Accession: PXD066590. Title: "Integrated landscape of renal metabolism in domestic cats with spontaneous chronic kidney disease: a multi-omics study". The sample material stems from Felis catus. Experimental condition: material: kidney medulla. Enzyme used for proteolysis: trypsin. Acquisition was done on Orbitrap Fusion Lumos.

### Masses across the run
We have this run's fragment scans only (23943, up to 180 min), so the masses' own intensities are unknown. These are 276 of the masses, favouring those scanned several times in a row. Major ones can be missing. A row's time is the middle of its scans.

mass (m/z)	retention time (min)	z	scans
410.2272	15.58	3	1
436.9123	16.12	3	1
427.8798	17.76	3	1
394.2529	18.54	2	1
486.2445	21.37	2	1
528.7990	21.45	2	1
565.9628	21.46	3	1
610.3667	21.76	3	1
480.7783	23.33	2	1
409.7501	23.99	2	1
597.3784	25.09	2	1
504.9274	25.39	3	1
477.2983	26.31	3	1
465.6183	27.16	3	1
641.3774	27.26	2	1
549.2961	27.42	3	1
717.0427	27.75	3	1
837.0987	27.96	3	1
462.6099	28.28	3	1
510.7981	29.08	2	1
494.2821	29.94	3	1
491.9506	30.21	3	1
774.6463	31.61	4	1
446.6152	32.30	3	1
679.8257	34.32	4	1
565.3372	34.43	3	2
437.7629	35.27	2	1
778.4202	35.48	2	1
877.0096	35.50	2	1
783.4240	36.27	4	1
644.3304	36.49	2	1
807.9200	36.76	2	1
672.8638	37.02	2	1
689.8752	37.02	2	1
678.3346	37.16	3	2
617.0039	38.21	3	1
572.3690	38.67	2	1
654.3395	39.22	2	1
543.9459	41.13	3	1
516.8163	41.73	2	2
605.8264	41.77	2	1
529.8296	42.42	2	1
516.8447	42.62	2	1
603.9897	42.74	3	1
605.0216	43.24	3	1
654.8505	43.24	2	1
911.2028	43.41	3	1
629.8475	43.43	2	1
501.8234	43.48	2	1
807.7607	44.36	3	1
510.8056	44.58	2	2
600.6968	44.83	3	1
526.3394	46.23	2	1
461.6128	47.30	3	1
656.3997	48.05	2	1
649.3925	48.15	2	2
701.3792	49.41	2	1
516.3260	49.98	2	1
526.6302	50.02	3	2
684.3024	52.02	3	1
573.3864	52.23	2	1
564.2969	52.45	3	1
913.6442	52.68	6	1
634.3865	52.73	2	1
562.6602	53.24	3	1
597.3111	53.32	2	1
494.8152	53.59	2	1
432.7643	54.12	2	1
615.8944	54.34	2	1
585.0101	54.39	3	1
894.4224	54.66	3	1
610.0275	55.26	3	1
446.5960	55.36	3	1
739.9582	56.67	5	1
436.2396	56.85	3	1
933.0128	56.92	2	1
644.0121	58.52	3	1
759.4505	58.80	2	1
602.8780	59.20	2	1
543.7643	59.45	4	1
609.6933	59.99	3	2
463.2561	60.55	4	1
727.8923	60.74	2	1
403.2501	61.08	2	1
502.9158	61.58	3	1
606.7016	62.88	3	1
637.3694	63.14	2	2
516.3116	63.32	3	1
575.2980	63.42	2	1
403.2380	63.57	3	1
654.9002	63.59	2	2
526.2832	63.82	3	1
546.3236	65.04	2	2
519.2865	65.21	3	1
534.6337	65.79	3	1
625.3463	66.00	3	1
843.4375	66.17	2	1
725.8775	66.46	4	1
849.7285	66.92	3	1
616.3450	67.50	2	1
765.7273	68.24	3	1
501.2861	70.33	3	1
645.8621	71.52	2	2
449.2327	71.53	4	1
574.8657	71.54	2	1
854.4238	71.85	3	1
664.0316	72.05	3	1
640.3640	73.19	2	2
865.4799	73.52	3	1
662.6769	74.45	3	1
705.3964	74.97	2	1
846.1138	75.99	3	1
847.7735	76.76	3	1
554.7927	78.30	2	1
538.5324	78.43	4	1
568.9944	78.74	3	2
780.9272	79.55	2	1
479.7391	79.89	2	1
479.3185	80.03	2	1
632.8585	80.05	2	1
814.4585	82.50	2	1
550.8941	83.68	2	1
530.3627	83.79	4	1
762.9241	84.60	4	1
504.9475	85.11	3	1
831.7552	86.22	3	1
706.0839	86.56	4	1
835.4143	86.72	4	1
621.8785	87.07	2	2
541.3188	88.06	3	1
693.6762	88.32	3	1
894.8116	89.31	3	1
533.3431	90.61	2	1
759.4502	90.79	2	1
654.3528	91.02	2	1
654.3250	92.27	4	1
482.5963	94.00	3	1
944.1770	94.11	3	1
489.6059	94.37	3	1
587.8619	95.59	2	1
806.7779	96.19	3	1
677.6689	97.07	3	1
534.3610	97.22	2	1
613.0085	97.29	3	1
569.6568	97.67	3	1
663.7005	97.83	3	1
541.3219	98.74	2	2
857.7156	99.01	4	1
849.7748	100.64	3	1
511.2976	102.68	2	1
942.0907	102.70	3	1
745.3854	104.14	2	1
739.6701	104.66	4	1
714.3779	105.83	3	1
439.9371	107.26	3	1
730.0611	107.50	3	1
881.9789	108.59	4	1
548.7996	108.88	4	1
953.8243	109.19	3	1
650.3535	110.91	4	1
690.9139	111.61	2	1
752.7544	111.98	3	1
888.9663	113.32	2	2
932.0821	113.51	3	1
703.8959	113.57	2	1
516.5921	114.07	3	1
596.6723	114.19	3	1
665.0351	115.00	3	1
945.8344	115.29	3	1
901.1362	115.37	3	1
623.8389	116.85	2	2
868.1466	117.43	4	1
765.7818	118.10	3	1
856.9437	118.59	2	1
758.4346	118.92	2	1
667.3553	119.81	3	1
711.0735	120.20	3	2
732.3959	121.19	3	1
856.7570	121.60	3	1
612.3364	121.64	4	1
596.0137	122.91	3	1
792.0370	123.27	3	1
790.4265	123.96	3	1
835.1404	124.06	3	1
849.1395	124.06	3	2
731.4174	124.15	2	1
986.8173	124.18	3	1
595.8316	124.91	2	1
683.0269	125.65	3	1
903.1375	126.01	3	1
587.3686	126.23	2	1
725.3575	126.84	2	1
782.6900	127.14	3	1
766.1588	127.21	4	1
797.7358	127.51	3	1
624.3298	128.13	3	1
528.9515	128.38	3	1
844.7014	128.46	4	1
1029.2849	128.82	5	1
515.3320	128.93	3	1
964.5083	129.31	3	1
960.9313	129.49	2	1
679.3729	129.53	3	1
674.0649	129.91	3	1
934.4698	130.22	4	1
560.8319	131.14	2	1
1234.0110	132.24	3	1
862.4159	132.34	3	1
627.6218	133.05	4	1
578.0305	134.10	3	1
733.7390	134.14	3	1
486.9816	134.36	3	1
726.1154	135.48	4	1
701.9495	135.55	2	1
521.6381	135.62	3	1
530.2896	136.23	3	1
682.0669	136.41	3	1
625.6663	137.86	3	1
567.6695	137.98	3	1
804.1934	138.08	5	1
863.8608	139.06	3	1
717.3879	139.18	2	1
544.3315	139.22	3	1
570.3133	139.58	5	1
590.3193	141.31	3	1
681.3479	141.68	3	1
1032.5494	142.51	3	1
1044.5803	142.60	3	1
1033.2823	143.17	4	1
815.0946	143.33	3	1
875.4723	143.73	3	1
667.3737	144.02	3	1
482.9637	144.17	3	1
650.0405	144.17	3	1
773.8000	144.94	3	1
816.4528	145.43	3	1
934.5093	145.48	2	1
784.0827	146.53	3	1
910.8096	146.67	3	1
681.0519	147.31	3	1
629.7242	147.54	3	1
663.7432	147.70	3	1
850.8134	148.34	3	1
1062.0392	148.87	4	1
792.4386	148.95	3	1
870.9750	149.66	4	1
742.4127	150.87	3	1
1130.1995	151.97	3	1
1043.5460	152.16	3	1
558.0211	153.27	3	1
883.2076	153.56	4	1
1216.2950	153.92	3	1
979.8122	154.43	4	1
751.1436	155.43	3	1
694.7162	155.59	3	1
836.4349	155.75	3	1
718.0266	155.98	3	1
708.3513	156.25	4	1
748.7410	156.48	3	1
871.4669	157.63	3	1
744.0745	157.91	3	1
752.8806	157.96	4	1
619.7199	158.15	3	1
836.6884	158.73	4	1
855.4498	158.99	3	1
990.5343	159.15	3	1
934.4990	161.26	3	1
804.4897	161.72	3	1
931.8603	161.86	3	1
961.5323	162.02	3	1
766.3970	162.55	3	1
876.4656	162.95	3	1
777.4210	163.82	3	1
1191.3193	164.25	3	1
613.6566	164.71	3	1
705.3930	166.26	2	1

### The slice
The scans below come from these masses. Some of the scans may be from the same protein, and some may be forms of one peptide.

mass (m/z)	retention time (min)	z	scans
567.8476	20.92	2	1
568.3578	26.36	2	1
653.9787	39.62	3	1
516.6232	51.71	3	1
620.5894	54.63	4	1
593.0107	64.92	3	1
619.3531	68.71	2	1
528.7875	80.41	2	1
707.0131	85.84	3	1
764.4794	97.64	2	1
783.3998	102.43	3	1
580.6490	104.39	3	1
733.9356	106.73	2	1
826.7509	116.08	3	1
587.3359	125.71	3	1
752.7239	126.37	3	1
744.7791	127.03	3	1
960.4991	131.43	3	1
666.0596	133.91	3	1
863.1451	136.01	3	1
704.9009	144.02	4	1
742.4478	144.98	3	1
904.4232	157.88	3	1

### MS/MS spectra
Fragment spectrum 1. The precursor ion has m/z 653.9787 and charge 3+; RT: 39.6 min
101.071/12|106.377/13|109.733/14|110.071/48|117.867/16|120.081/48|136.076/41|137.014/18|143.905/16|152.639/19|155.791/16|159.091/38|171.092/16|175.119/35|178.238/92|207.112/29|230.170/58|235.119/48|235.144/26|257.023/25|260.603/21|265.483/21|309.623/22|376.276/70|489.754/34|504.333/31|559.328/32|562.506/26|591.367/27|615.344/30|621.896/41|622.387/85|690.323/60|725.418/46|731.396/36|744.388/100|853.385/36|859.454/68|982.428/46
Identified fragments:
101.071 imm(Q)
110.071 imm(H)
136.076 imm(Y)
159.091 imm(W)
175.119 y1
230.170 whole tag
489.754 b6++
615.344 b3
690.323 y6
744.388 b4
853.385 y7
982.428 y8
Proposed peptide: (+229.16)-AQWEPHEYPASMER
Certainty: highly likely
Protein: BEACH domain-containing protein (WDR81, A0ABI8AJJ9)

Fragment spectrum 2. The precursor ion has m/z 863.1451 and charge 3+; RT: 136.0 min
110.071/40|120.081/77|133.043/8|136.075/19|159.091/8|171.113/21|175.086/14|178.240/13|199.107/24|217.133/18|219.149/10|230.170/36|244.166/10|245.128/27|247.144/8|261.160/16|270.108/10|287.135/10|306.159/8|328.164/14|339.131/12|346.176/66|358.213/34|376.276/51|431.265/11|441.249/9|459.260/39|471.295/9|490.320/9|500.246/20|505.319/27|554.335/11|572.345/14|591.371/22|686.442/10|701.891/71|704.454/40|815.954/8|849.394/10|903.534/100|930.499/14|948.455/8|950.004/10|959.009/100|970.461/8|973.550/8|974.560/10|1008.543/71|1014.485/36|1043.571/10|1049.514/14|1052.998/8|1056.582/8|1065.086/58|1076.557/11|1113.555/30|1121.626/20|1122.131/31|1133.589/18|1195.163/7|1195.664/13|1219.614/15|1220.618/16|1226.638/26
Identified fragments:
120.081 imm(F)
171.113 a2
199.107 b2
217.133 int. PF-CO
230.170 whole tag
245.128 int. PF
261.160 int. FL
287.135 int. GTQ
328.164 b3-H2O
346.176 b3
358.213 int. PFL
376.276 y1
431.265 a4
441.249 b4-H2O
459.260 b4
471.295 int. PFLL
500.246 int. DLRD
505.319 y2
554.335 b5-H2O
572.345 b5
701.891 y10++
815.954 y12++
903.534 y6
930.499 y14++
950.004 y15-H2O++
959.009 y15++
1008.543 y16++
1056.582 y17-NH3++
1065.086 y17++
1121.626 y18++
1122.131 y18++ M+1
1133.589 y8
1195.163 y19++
1195.664 y19++ M+1
Proposed peptide: TPFLLVGTQIDLRDDPSTIEK(+229.16)
Certainty: almost certain
Protein: Cell division control protein 42 homolog (CDC42, A0ABI8AKJ9)

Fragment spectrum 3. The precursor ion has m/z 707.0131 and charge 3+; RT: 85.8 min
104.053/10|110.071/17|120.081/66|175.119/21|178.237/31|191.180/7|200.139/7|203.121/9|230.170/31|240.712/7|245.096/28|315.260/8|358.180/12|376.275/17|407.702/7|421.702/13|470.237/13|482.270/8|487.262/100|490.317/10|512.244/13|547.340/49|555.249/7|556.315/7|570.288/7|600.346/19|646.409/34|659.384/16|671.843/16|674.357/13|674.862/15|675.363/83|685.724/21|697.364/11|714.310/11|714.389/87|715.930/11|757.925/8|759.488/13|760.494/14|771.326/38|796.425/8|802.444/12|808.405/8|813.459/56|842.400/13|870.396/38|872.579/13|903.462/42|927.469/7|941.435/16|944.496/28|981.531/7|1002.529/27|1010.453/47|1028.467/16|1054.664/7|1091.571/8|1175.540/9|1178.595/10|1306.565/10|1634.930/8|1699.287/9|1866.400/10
Identified fragments:
104.053 imm(M)
110.071 imm(H)
120.081 imm(F)
175.119 y1
470.237 y5-NH3
487.262 y5
512.244 b5
600.346 y6
674.862 y13++
697.364 y7-NH3
714.310 b7
714.389 y7
771.326 b8
796.425 y8-NH3
813.459 y8
842.400 a9
870.396 b9
927.469 y9-NH3
941.435 b10
944.496 y9
1010.453 b11-H2O
1028.467 b11
1091.571 y10
1175.540 b12
1178.595 y11
1306.565 b13
Proposed peptide: SVTHSSDGVASFMVNLPSGAR
Certainty: almost certain
Protein: Complement C5 (C5, A0ABI7X0N2)

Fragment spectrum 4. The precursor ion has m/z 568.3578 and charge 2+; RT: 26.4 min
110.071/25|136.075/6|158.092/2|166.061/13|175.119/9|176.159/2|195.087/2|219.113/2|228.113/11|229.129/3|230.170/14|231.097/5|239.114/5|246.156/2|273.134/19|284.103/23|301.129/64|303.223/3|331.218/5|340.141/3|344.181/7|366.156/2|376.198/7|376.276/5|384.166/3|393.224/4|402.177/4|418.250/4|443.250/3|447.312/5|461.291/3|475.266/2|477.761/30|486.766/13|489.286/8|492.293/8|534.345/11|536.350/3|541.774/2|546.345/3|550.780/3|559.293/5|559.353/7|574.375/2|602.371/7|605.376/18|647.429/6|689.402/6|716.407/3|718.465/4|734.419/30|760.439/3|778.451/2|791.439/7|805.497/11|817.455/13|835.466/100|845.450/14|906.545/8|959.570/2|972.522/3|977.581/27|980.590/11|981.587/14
Identified fragments:
230.170 whole tag
303.223 a1
331.218 b1
376.276 y1
418.250 b2
447.312 y2
461.291 a3
489.286 b3
534.345 y3
559.353 precursor-H2O++
574.375 a4
602.371 b4
647.429 y4
689.402 b5
718.465 y5
760.439 b6
805.497 y6
Proposed peptide: (+229.16)-TSALSAK(+229.16)
Certainty: highly likely
Protein: Vitamin D-binding protein (GC, A0ABI7XRM3)

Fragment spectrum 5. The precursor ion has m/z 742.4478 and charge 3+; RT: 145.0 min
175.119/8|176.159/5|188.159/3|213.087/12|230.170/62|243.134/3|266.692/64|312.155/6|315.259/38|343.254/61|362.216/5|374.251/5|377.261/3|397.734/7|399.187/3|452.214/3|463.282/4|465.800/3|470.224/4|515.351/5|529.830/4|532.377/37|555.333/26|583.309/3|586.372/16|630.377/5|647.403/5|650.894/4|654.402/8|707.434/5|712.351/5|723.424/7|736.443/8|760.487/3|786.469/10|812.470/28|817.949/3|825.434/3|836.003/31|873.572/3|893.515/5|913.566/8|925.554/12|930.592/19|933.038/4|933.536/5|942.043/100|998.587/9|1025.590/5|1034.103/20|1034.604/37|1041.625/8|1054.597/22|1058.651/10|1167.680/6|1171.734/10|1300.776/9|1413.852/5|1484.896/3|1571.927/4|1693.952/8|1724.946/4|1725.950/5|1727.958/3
Identified fragments:
175.119 y1
213.087 int. PD
230.170 whole tag
243.134 int. LE
266.692 y2++
312.155 int. PDV
315.259 a1
343.254 b1
399.187 int. PDVS
465.800 y6++
470.224 int. PDVSA
515.351 y2-NH3
529.830 y7++
532.377 y2
555.333 b3
583.309 int. PDVSAL
586.372 y8++
630.377 y3-NH3
647.403 y3
650.894 y9++
654.402 b4
707.434 y10++
723.424 b5-H2O
736.443 precursor-H2O+++
760.487 y4
786.469 y12++
812.470 b6
836.003 y13++
873.572 y5
893.515 y14++
913.566 y6-NH3
925.554 b7
930.592 y6
933.038 y15-H2O++
933.536 y15-NH3++
942.043 y15++
1041.625 y7-NH3
1054.597 b8
1058.651 y7
1167.680 b9
1171.734 y8
1300.776 y9
1413.852 y10
1484.896 y11
1571.927 y12
1693.952 b14
Proposed peptide: (+229.16)-LPDVSALELQGLIDK(+229.16)R
Certainty: almost certain
Protein: Vitamin D-binding protein (GC, A0ABI7XRM3)

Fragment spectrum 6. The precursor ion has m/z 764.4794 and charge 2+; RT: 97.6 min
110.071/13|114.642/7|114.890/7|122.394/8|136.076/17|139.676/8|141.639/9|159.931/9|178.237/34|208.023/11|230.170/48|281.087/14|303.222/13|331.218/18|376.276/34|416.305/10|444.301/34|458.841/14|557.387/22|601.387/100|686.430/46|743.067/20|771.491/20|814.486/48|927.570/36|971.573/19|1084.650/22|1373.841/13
Identified fragments:
230.170 whole tag
303.222 a1
331.218 b1
376.276 y1
416.305 a2
444.301 b2
557.387 b3
601.387 y3
686.430 b4
771.491 y5
814.486 b6
927.570 b7
971.573 y7
1084.650 y8
Proposed peptide: (+229.16)-TLIEAGLPQK(+229.16)
Certainty: almost certain
Protein: RRM domain-containing protein (HNRNPR, A0ABI8A0B9)

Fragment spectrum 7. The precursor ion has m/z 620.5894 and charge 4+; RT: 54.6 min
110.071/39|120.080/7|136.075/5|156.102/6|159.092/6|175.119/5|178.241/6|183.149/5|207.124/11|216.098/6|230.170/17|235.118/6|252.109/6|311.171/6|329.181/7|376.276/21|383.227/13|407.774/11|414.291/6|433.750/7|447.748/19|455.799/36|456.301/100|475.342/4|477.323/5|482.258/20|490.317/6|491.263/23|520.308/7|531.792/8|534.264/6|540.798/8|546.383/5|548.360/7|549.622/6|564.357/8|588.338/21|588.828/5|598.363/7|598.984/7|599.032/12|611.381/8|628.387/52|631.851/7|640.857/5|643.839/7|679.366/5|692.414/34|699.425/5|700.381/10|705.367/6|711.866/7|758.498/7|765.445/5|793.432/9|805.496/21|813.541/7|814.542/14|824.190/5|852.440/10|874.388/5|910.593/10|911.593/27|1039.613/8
Identified fragments:
110.071 imm(H)
207.124 int. PH-CO
216.098 int. GAS
230.170 whole tag
235.118 int. PH
329.181 int. LGAS
376.276 y1
383.227 b5++
414.291 b2
447.748 b6++
477.323 y2
482.258 b7-H2O++
491.263 b7++
520.308 y8++
531.792 b8-H2O++
540.798 b8++
564.357 y3
588.338 b9-H2O++
628.387 b4
631.851 b10-H2O++
640.857 b10++
643.839 y10++
692.414 y5
700.381 y11++
711.866 b11-H2O++
765.445 b5
793.432 y13++
805.496 y6
1039.613 y8
Proposed peptide: (+229.16)-ALVDHESVISC(+57.02)PHLGASTK(+229.16)
Certainty: almost certain
Protein: D-3-phosphoglycerate dehydrogenase (PHGDH, A0ABI8A0S0)

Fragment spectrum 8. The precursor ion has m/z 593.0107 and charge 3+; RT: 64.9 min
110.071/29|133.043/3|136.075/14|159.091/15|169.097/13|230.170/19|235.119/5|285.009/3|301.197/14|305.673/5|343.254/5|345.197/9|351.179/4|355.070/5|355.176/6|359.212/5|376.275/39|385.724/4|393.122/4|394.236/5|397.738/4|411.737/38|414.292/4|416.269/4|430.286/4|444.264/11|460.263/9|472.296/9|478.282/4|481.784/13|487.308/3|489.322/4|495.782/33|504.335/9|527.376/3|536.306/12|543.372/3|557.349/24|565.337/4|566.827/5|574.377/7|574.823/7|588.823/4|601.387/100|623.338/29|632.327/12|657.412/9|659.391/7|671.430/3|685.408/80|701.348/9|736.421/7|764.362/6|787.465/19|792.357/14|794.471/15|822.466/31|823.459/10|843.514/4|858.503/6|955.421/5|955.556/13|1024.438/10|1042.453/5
Identified fragments:
110.071 imm(H)
159.091 imm(W)
169.097 int. PA
230.170 whole tag
235.119 int. HP
301.197 y3++
345.197 b1
355.176 int. PAW
376.275 y1
385.724 y4-NH3++
394.236 y4++
411.737 b5++
416.269 a2
444.264 b2
460.263 b6++
478.282 y6++
487.308 y2-NH3
495.782 b7++
504.335 y2
557.349 b3
588.823 b8++
601.387 y3
657.412 a4
685.408 b4
787.465 y4
794.471 a5
822.466 b5
858.503 y5
955.556 y6
Proposed peptide: (+229.16)-DVLQHPAWPQK(+229.16)
Certainty: almost certain
Protein: Thrombospondin-like N-terminal domain-containing protein (COL18A1, A0ABI7ZPG2)
Probable co-eluting peptide: (+229.16)-EIC(+57.02)C(+57.02)YSISC(+57.02)K(+229.16), charge 3, m/z 593.29; its peaks: b2 472.296, y2 536.306, y3 623.338, b3 632.327, y4 736.421, b4 792.357, y5 823.459, b5 955.421, b6 1042.453

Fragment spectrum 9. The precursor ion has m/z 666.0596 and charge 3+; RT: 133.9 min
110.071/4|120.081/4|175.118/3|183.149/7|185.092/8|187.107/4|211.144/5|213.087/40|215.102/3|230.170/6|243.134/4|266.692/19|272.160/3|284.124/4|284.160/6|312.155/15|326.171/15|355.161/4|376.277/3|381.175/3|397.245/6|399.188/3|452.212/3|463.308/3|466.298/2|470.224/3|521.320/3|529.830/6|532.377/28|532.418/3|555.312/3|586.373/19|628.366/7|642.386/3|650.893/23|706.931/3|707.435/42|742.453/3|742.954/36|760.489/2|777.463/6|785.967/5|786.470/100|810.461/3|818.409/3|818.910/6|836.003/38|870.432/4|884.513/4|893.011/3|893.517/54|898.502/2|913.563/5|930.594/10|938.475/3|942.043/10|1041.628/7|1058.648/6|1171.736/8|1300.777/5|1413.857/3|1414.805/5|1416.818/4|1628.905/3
Compared with scan 5, this peptide measures about 229.16 Da lighter. Shared peaks include that scan's y9, y9++, y10, y10++, y12++, y13++, y14++ and y15++. Shifted by that mass: that scan's b3 to 326.171.
Identified fragments:
175.118 y1
183.149 a2
185.092 int. PD-CO
187.107 int. VS
211.144 b2
213.087 int. PD
215.102 int. DV
230.170 whole tag
243.134 int. LE
266.692 y2++
272.160 int. SAL
312.155 int. PDV
326.171 b3
399.188 int. PDVS
470.224 int. PDVSA
521.320 y7-NH3++
529.830 y7++
532.377 y2
586.373 y8++
628.366 y15+++
642.386 y9-NH3++
650.893 y9++
707.435 y10++
742.954 y11++
760.489 y4
777.463 y12-H2O++
786.470 y12++
836.003 y13++
884.513 y14-H2O++
893.517 y14++
913.563 y6-NH3
930.594 y6
942.043 y15++
1041.628 y7-NH3
1058.648 y7
1171.736 y8
1300.777 y9
1413.857 y10
Proposed peptide: LPDVSALELQGLIDK(+229.16)R
Certainty: almost certain
Protein: Vitamin D-binding protein (GC, A0ABI7XRM3)

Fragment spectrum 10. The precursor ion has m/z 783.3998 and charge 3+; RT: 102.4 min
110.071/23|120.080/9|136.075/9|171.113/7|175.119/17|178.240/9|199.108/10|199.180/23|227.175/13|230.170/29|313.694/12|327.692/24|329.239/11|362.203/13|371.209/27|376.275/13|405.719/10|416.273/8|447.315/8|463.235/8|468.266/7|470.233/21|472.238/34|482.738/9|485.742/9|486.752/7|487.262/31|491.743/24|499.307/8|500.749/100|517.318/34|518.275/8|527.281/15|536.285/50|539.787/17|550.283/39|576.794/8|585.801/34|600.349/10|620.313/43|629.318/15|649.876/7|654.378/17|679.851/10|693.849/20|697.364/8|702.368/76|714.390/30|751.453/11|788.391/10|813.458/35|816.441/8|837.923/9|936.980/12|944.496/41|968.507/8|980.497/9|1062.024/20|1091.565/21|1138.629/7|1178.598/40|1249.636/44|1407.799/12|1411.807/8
Compared with scan 3, the neutral mass is about 229.16 Da heavier. Recurring here: that scan's y1, y5, y6, y7, y8, y9, y10 and y11.
Identified fragments:
110.071 imm(H)
120.080 imm(F)
171.113 int. VA
175.119 y1
230.170 whole tag
327.692 b4++
362.203 b5-H2O++
371.209 b5++
405.719 b6-H2O++
416.273 b2
463.235 b7-H2O++
470.233 y5-NH3
472.238 b7++
487.262 y5
491.743 b8-H2O++
499.307 b3-H2O
500.749 b8++
517.318 b3
550.283 b9++
576.794 b10-H2O++
585.801 b10++
600.349 y6
620.313 b11-H2O++
629.318 b11++
654.378 b4
693.849 b12-H2O++
697.364 y7-NH3
714.390 y7
813.458 y8
944.496 y9
1091.565 y10
1178.598 y11
1249.636 y12
Proposed peptide: (+229.16)-SVTHSSDGVASFMVNLPSGAR
Certainty: almost certain
Protein: Complement C5 (C5, A0ABI7X0N2)

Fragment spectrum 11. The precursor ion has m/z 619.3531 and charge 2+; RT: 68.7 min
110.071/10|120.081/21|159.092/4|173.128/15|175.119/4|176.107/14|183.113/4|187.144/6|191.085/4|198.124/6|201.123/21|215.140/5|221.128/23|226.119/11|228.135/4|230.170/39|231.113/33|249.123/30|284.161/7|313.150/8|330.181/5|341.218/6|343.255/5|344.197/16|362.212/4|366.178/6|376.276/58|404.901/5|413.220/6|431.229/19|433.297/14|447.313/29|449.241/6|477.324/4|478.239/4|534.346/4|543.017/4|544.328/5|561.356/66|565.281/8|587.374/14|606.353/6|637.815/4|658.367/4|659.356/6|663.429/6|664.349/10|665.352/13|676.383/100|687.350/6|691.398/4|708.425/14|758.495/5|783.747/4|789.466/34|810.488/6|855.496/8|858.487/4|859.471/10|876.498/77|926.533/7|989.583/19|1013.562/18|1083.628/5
Identified fragments:
120.081 imm(F)
173.128 int. IS-CO
183.113 int. IS-H2O
187.144 int. TI-CO
201.123 int. IS
215.140 int. TI
221.128 a2
230.170 whole tag
231.113 b2-H2O
249.123 b2
330.181 y4-NH3++
344.197 b3-H2O
376.276 y1
431.229 b4-H2O
447.313 y2
449.241 b4
544.328 y3-NH3
561.356 y3
658.367 y4-H2O
659.356 y4-NH3
676.383 y4
789.466 y5
858.487 y6-H2O
859.471 y6-NH3
876.498 y6
989.583 y7
Proposed peptide: FTISIDNAK(+229.16)
Certainty: almost certain
Protein: IgH variable region (A0A291NGY3)

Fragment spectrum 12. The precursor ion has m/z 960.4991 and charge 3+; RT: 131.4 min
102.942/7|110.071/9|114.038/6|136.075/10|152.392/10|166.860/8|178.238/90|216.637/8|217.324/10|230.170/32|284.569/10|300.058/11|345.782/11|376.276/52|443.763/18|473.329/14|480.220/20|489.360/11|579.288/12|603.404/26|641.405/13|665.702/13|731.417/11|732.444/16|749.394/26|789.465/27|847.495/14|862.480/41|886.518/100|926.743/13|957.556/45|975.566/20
Identified fragments:
110.071 imm(H)
230.170 whole tag
376.276 y1
443.763 y6++
480.220 b4
489.360 y2
579.288 b5
603.404 y3
732.444 y4
749.394 b7
789.465 y5
862.480 b8
886.518 y6
957.556 y7
975.566 b9
Proposed peptide: HNVEVLGILSDDVETDSVAPGENLK(+229.16)
Certainty: almost certain
Protein: Tr-type G domain-containing protein (GSPT1, A0ABI7W9G8)

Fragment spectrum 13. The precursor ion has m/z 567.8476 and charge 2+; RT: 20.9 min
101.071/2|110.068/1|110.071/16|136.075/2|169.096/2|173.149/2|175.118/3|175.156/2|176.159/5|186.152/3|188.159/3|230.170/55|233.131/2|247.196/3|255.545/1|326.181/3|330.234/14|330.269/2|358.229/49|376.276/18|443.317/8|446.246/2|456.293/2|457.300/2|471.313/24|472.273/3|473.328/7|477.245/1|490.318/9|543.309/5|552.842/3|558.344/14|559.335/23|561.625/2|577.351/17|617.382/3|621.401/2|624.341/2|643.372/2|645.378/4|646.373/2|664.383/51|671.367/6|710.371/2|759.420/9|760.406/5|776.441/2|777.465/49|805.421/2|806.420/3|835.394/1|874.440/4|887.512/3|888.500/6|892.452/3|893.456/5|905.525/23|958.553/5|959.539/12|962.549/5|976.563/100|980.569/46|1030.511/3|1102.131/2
Identified fragments: nothing assigned
Proposed peptide: no confident match

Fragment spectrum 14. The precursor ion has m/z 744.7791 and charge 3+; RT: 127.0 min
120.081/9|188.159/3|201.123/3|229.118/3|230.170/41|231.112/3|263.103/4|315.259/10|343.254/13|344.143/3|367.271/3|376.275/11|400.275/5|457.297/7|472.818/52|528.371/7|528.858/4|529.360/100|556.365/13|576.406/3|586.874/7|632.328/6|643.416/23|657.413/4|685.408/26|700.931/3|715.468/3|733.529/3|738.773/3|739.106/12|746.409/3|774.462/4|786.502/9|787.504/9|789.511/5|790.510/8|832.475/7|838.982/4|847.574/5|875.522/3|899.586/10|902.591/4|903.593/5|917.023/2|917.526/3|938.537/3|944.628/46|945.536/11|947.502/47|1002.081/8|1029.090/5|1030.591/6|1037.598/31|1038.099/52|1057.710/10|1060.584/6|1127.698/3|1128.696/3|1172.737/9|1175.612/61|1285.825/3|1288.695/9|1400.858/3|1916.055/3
Identified fragments: nothing assigned
Proposed peptide: not identified

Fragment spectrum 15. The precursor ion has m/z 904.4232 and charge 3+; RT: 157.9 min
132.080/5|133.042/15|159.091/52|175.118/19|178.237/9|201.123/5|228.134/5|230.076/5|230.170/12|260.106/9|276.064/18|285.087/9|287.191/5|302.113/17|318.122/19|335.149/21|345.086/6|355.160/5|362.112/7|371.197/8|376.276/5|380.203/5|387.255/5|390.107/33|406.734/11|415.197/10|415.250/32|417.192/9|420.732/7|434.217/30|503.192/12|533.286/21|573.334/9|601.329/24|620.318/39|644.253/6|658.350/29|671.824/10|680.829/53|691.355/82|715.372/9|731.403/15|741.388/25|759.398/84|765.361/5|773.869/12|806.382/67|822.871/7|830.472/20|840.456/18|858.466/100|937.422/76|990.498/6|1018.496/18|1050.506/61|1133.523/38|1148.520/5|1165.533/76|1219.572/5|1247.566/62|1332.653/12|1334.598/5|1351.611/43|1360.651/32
Identified fragments:
133.042 imm(C(cam))
159.091 imm(W)
175.118 y1
201.123 int. TV
228.134 int. NL
230.076 int. DN
230.170 whole tag
260.106 int. VC(+57.02)
276.064 int. C(+57.02)D
287.191 b1
302.113 int. WD
318.122 y2-NH3
335.149 y2
387.255 a2
390.107 int. C(+57.02)DN
415.197 int. LWD
415.250 b2
417.192 y3-NH3
434.217 y3
503.192 int. C(+57.02)DNL
533.286 y4
573.334 a3
601.329 b3
620.318 y5
658.350 b4
691.355 y6
731.403 a5
741.388 b5-H2O
759.398 b5
806.382 y7
830.472 a6
840.456 b6-H2O
858.466 b6
937.422 y8
990.498 a7
1018.496 b7
1050.506 y9
1133.523 b8
1165.533 y10
1219.572 a9
1247.566 b9
1332.653 a10
1351.611 y11
1360.651 b10
Proposed peptide: (+229.16)-GQWGTVC(+57.02)DNLWDLMDASVVC(+57.02)R
Certainty: almost certain
Protein: Galectin-3-binding protein (LGALS3BP, A0ABI7Y9R3)

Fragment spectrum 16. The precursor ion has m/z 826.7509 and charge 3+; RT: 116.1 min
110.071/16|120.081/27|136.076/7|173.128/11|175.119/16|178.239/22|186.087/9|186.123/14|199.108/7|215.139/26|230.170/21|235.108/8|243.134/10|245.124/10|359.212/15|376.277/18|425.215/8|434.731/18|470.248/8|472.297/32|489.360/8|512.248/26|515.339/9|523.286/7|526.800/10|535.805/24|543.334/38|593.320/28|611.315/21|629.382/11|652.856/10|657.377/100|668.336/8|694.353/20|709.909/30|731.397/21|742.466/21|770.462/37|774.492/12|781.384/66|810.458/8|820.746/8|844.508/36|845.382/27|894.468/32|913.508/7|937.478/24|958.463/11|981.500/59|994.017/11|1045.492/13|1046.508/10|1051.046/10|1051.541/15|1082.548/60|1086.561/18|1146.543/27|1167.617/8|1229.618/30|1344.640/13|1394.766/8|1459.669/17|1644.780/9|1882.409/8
Identified fragments:
120.081 imm(F)
136.076 imm(Y)
175.119 y1
215.139 a2
230.170 whole tag
243.134 b2
245.124 y2-NH3
425.215 y3
512.248 y4
523.286 b5-H2O
526.800 b8-H2O++
535.805 b8++
593.320 b9++
611.315 y5
694.353 y6-CH4SO
781.384 y7-CH4SO
820.746 precursor-H2O+++
845.382 y7
894.468 y8-CH4SO
958.463 y8
981.500 y9-CH4SO
1045.492 y9
1082.548 y10-CH4SO
1146.543 y10
1167.617 b9-H2O
1229.618 y11-CH4SO
1344.640 y12-CH4SO
1459.669 y13-CH4SO
Proposed peptide: ELANLGK(+229.16)DDFTSLSM(+15.99)VSYSR
Certainty: almost certain
Protein: Vitamin D-binding protein (GC, A0ABI7XRM3)

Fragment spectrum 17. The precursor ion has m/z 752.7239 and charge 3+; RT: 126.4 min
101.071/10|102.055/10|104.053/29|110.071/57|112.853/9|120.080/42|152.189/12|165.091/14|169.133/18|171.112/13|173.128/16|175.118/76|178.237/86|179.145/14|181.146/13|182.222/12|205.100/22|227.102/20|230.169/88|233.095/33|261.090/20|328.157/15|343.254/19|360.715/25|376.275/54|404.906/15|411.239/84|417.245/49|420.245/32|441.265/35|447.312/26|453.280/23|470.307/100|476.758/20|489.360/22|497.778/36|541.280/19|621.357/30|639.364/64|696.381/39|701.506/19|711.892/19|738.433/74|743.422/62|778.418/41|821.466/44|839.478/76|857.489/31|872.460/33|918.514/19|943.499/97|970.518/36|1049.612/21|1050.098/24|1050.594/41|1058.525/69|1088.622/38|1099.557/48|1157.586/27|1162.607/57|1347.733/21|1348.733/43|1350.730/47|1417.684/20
Identified fragments:
102.055 imm(E)
104.053 imm(M)
175.118 y1
205.100 int. TM-CO
230.169 whole tag
233.095 int. TM
261.090 int. ME
441.265 b3
453.280 y4-NH3
470.307 y4
621.357 b5-H2O
639.364 b5
738.433 b6
743.422 y6
821.466 b7-H2O
839.478 b7
872.460 y7
943.499 y8
970.518 b8
1058.525 y9
1099.557 b9
1157.586 y10
1417.684 y12
Proposed peptide: (+229.16)-GPGPTVTMEVDAEC(+57.02)LPVVR
Certainty: almost certain
Protein: Galectin-3-binding protein (LGALS3BP, A0ABI7Y9R3)

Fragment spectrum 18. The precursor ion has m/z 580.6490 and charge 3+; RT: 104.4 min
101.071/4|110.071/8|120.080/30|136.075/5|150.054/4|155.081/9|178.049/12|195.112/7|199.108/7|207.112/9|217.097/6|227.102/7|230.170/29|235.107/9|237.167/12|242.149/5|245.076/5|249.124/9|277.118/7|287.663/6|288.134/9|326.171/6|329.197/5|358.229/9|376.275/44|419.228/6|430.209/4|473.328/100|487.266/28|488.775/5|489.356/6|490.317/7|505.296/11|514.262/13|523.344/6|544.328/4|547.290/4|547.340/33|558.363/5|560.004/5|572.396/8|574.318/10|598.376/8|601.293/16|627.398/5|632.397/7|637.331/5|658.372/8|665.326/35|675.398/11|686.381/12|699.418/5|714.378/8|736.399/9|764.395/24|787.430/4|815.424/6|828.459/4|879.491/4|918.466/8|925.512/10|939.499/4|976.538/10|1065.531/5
Identified fragments:
101.071 imm(Q)
120.080 imm(F)
230.170 whole tag
358.229 b1
376.275 y1
430.209 int. PGFQ
488.775 y7++
490.317 y2
505.296 b2
547.340 y3
637.331 a3
658.372 y4-NH3
665.326 b3
675.398 y4
736.399 a4
764.395 b4
879.491 y6
918.466 b6
976.538 y7
1065.531 b7
Proposed peptide: (+229.16)-QFC(+57.02)VPGFQGNK(+229.16)
Certainty: almost certain
Protein: Choline transporter-like protein (SLC44A2, A0ABI8AKK4)

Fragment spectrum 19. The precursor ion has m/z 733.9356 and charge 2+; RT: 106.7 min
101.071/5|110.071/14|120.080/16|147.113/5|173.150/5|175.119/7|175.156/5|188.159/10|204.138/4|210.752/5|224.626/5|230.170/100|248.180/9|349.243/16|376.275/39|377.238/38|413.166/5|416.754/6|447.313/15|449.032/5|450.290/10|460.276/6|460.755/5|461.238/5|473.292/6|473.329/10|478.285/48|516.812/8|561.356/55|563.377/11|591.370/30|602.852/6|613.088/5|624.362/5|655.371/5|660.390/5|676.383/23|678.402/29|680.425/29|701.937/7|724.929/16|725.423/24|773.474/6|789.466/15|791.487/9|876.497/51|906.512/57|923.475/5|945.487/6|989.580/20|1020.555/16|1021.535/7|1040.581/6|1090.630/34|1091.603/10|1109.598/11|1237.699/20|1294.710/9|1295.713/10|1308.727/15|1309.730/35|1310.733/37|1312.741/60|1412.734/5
Compared with scan 11, the neutral mass is about 229.16 Da heavier. Shared peaks include that scan's y1, y2, y3, y4, y5, y6 and y7. Moved by the same mass: scan 11's b2 to 478.285, b4 to 678.402.
Identified fragments:
120.080 imm(F)
230.170 whole tag
349.243 a1
376.275 y1
377.238 b1
447.313 y2
450.290 a2
460.276 b2-H2O
478.285 b2
561.356 y3
563.377 a3
591.370 b3
660.390 b4-H2O
676.383 y4
678.402 b4
724.929 precursor-H2O++
725.423 precursor-NH3++
773.474 b5-H2O
789.466 y5
791.487 b5
876.497 y6
906.512 b6
989.580 y7
1020.555 b7
1090.630 y8
Proposed peptide: (+229.16)-FTISIDNAK(+229.16)
Certainty: almost certain
Protein: IgH variable region (A0A291NGY3)

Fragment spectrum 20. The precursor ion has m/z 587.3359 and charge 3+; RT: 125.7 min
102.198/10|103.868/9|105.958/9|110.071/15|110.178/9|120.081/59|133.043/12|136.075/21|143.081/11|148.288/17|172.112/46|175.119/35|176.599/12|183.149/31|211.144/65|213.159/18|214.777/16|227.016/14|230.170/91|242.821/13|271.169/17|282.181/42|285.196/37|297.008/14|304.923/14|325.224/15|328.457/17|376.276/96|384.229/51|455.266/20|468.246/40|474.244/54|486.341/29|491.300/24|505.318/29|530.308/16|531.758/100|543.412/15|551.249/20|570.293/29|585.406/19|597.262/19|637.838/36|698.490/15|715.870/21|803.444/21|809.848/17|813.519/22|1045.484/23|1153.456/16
Identified fragments:
175.119 y1
230.170 whole tag
474.244 b6++
486.341 y4
531.758 b7++
585.406 y5
637.838 b9++
698.490 y6
813.519 y7
1045.484 b7-NH3
Proposed peptide: (+229.16)-RDTMVDDLVVLVR
Certainty: highly likely
Protein: MACPF domain-containing protein (DNER, A0ABI8A6C1)

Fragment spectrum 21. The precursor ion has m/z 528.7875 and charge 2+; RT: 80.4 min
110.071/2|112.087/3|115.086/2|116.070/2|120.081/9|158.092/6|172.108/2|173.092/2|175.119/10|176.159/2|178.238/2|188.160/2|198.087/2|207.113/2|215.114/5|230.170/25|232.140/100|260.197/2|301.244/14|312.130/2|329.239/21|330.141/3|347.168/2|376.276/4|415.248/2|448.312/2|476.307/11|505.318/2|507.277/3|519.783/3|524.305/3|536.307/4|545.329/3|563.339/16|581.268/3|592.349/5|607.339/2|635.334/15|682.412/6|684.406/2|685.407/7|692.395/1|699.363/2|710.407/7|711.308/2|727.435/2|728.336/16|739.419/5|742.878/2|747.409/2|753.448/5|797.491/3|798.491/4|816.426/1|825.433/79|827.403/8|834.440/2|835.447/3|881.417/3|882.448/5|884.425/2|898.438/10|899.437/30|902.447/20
Identified fragments:
112.087 imm(R-NH3)
120.081 imm(F)
158.092 y1-NH3
175.119 y1
215.114 y2-NH3
230.170 whole tag
232.140 y2
301.244 a1
329.239 b1
330.141 y3-NH3
347.168 y3
448.312 a2
476.307 b2
519.783 precursor-H2O++
545.329 b3-H2O
563.339 b3
581.268 y5
682.412 a4
692.395 b4-H2O
710.407 b4
711.308 y6-NH3
728.336 y6
825.433 b5
882.448 b6
Proposed peptide: (+229.16)-VFSFDGR
Certainty: almost certain
Protein: Thrombospondin-like N-terminal domain-containing protein (COL18A1, A0ABI7ZPG2)

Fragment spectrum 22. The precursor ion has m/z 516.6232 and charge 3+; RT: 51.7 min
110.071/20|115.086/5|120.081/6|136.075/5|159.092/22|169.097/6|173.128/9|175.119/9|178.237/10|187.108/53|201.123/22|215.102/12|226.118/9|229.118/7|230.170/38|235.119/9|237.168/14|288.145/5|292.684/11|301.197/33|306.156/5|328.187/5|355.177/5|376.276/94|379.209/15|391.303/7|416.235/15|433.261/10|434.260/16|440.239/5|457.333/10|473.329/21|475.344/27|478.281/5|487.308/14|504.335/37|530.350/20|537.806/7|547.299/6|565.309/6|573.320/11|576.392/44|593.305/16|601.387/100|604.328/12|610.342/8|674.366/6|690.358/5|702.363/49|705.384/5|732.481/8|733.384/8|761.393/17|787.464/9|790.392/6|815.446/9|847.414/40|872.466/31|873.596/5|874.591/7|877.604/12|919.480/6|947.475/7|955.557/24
Against scan 8, this peptide measures about 229.16 Da lighter. Shared peaks include scan 8's y1, y2, y3, y3++, y4, y6 and y6++. Shifted by that mass: that scan's b2 to 215.102, b3 to 328.187, b5 to 593.305.
Identified fragments:
110.071 imm(H)
159.092 imm(W)
169.097 int. PA
187.108 a2
215.102 b2
226.118 int. PQ
230.170 whole tag
235.119 int. HP
292.684 y3-NH3++
301.197 y3++
306.156 int. HPA
328.187 b3
355.177 int. PAW
376.276 y1
379.209 int. LQH
478.281 y6++
487.308 y2-NH3
504.335 y2
565.309 a5
593.305 b5
601.387 y3
690.358 b6
761.393 b7
787.464 y4
919.480 a8
947.475 b8
955.557 y6
Proposed peptide: DVLQHPAWPQK(+229.16)
Certainty: almost certain
Protein: Thrombospondin-like N-terminal domain-containing protein (COL18A1, A0ABI7ZPG2)

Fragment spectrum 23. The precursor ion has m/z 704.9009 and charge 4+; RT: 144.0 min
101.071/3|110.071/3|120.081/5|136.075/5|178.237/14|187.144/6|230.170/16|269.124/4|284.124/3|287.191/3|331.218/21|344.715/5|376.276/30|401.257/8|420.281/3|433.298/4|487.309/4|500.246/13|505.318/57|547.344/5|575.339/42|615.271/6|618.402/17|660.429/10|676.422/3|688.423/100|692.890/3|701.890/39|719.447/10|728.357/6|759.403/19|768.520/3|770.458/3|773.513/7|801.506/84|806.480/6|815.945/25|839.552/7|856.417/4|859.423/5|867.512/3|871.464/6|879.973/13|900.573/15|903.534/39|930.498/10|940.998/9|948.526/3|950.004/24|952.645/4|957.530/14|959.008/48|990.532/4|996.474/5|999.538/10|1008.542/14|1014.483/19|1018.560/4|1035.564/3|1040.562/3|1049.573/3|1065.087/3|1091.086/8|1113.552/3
Relative to scan 2, this peptide measures about 229.16 Da heavier. Recurring here: scan 2's y2, y6, y10++, y12++, y14++, y15++, y16++ and y17++. Moved by the same mass: scan 2's b3 to 575.339, b4 to 688.423, b5 to 801.506.
Identified fragments:
101.071 imm(Q)
120.081 imm(F)
230.170 whole tag
331.218 b1
376.276 y1
487.309 y2-H2O
500.246 int. DLRD
505.318 y2
547.344 a3
575.339 b3
618.402 y3
660.429 a4
688.423 b4
692.890 y10-H2O++
701.890 y10++
719.447 y4
759.403 y11++
773.513 a5
801.506 b5
806.480 y5
815.945 y12++
871.464 y13-NH3++
879.973 y13++
900.573 b6
903.534 y6
930.498 y14++
948.526 b15-H2O++
950.004 y15-H2O++
957.530 b15++
959.008 y15++
999.538 y16-H2O++
1008.542 y16++
1018.560 y7
1040.562 b17-H2O++
1049.573 b17++
1065.087 y17++
1091.086 b18-H2O++
Proposed peptide: (+229.16)-TPFLLVGTQIDLRDDPSTIEK(+229.16)
Certainty: almost certain
Protein: Cell division control protein 42 homolog (CDC42, A0ABI8AKJ9)

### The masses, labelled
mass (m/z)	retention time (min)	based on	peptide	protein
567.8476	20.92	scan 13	not assigned	-
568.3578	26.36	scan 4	(+229.16)-TSALSAK(+229.16)	Vitamin D-binding protein (A0ABI7XRM3)
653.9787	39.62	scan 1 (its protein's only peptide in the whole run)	(+229.16)-AQWEPHEYPASMER	WDR81 (rests on one peptide)
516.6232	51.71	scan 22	DVLQHPAWPQK(+229.16)	COL18A1
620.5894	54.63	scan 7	(+229.16)-ALVDHESVISC(+57.02)PHLGASTK(+229.16)	PHGDH
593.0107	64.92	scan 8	(+229.16)-DVLQHPAWPQK(+229.16)	COL18A1
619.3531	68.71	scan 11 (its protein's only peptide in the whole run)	FTISIDNAK(+229.16)	IgH variable region (A0A291NGY3) (rests on one peptide)
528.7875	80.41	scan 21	(+229.16)-VFSFDGR	COL18A1
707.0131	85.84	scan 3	SVTHSSDGVASFMVNLPSGAR	Complement C5 (A0ABI7X0N2)
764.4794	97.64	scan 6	(+229.16)-TLIEAGLPQK(+229.16)	HNRNPR
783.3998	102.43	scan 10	(+229.16)-SVTHSSDGVASFMVNLPSGAR	Complement C5 (A0ABI7X0N2)
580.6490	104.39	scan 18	(+229.16)-QFC(+57.02)VPGFQGNK(+229.16)	SLC44A2
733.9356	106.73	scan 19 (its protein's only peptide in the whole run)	(+229.16)-FTISIDNAK(+229.16)	IgH variable region (A0A291NGY3) (rests on one peptide)
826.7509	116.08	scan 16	ELANLGK(+229.16)DDFTSLSM(+15.99)VSYSR	Vitamin D-binding protein (A0ABI7XRM3)
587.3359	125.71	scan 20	(+229.16)-RDTMVDDLVVLVR	DNER
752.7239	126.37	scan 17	(+229.16)-GPGPTVTMEVDAEC(+57.02)LPVVR	LGALS3BP
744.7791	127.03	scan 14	not assigned	-
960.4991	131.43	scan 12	HNVEVLGILSDDVETDSVAPGENLK(+229.16)	GSPT1
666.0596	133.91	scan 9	LPDVSALELQGLIDK(+229.16)R	Vitamin D-binding protein (A0ABI7XRM3)
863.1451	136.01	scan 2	TPFLLVGTQIDLRDDPSTIEK(+229.16)	CDC42
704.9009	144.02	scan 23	(+229.16)-TPFLLVGTQIDLRDDPSTIEK(+229.16)	CDC42
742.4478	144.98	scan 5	(+229.16)-LPDVSALELQGLIDK(+229.16)R	Vitamin D-binding protein (A0ABI7XRM3)
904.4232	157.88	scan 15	(+229.16)-GQWGTVC(+57.02)DNLWDLMDASVVC(+57.02)R	LGALS3BP

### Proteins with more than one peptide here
- Scans 4, 5, 9 and 16: 3 peptides of Vitamin D-binding protein (GC, A0ABI7XRM3). These scans cover residues 31-50, 88-94 and 430-445 of its 474 residues.
- Scans 8, 21 and 22: 2 peptides of Thrombospondin-like N-terminal domain-containing protein (COL18A1, A0ABI7ZPG2). These scans cover residues 1408-1425 of its 1492 residues.
- Scans 15 and 17: 2 peptides of Galectin-3-binding protein (LGALS3BP, A0ABI7Y9R3). These scans cover residues 43-63 and 190-208 of its 562 residues.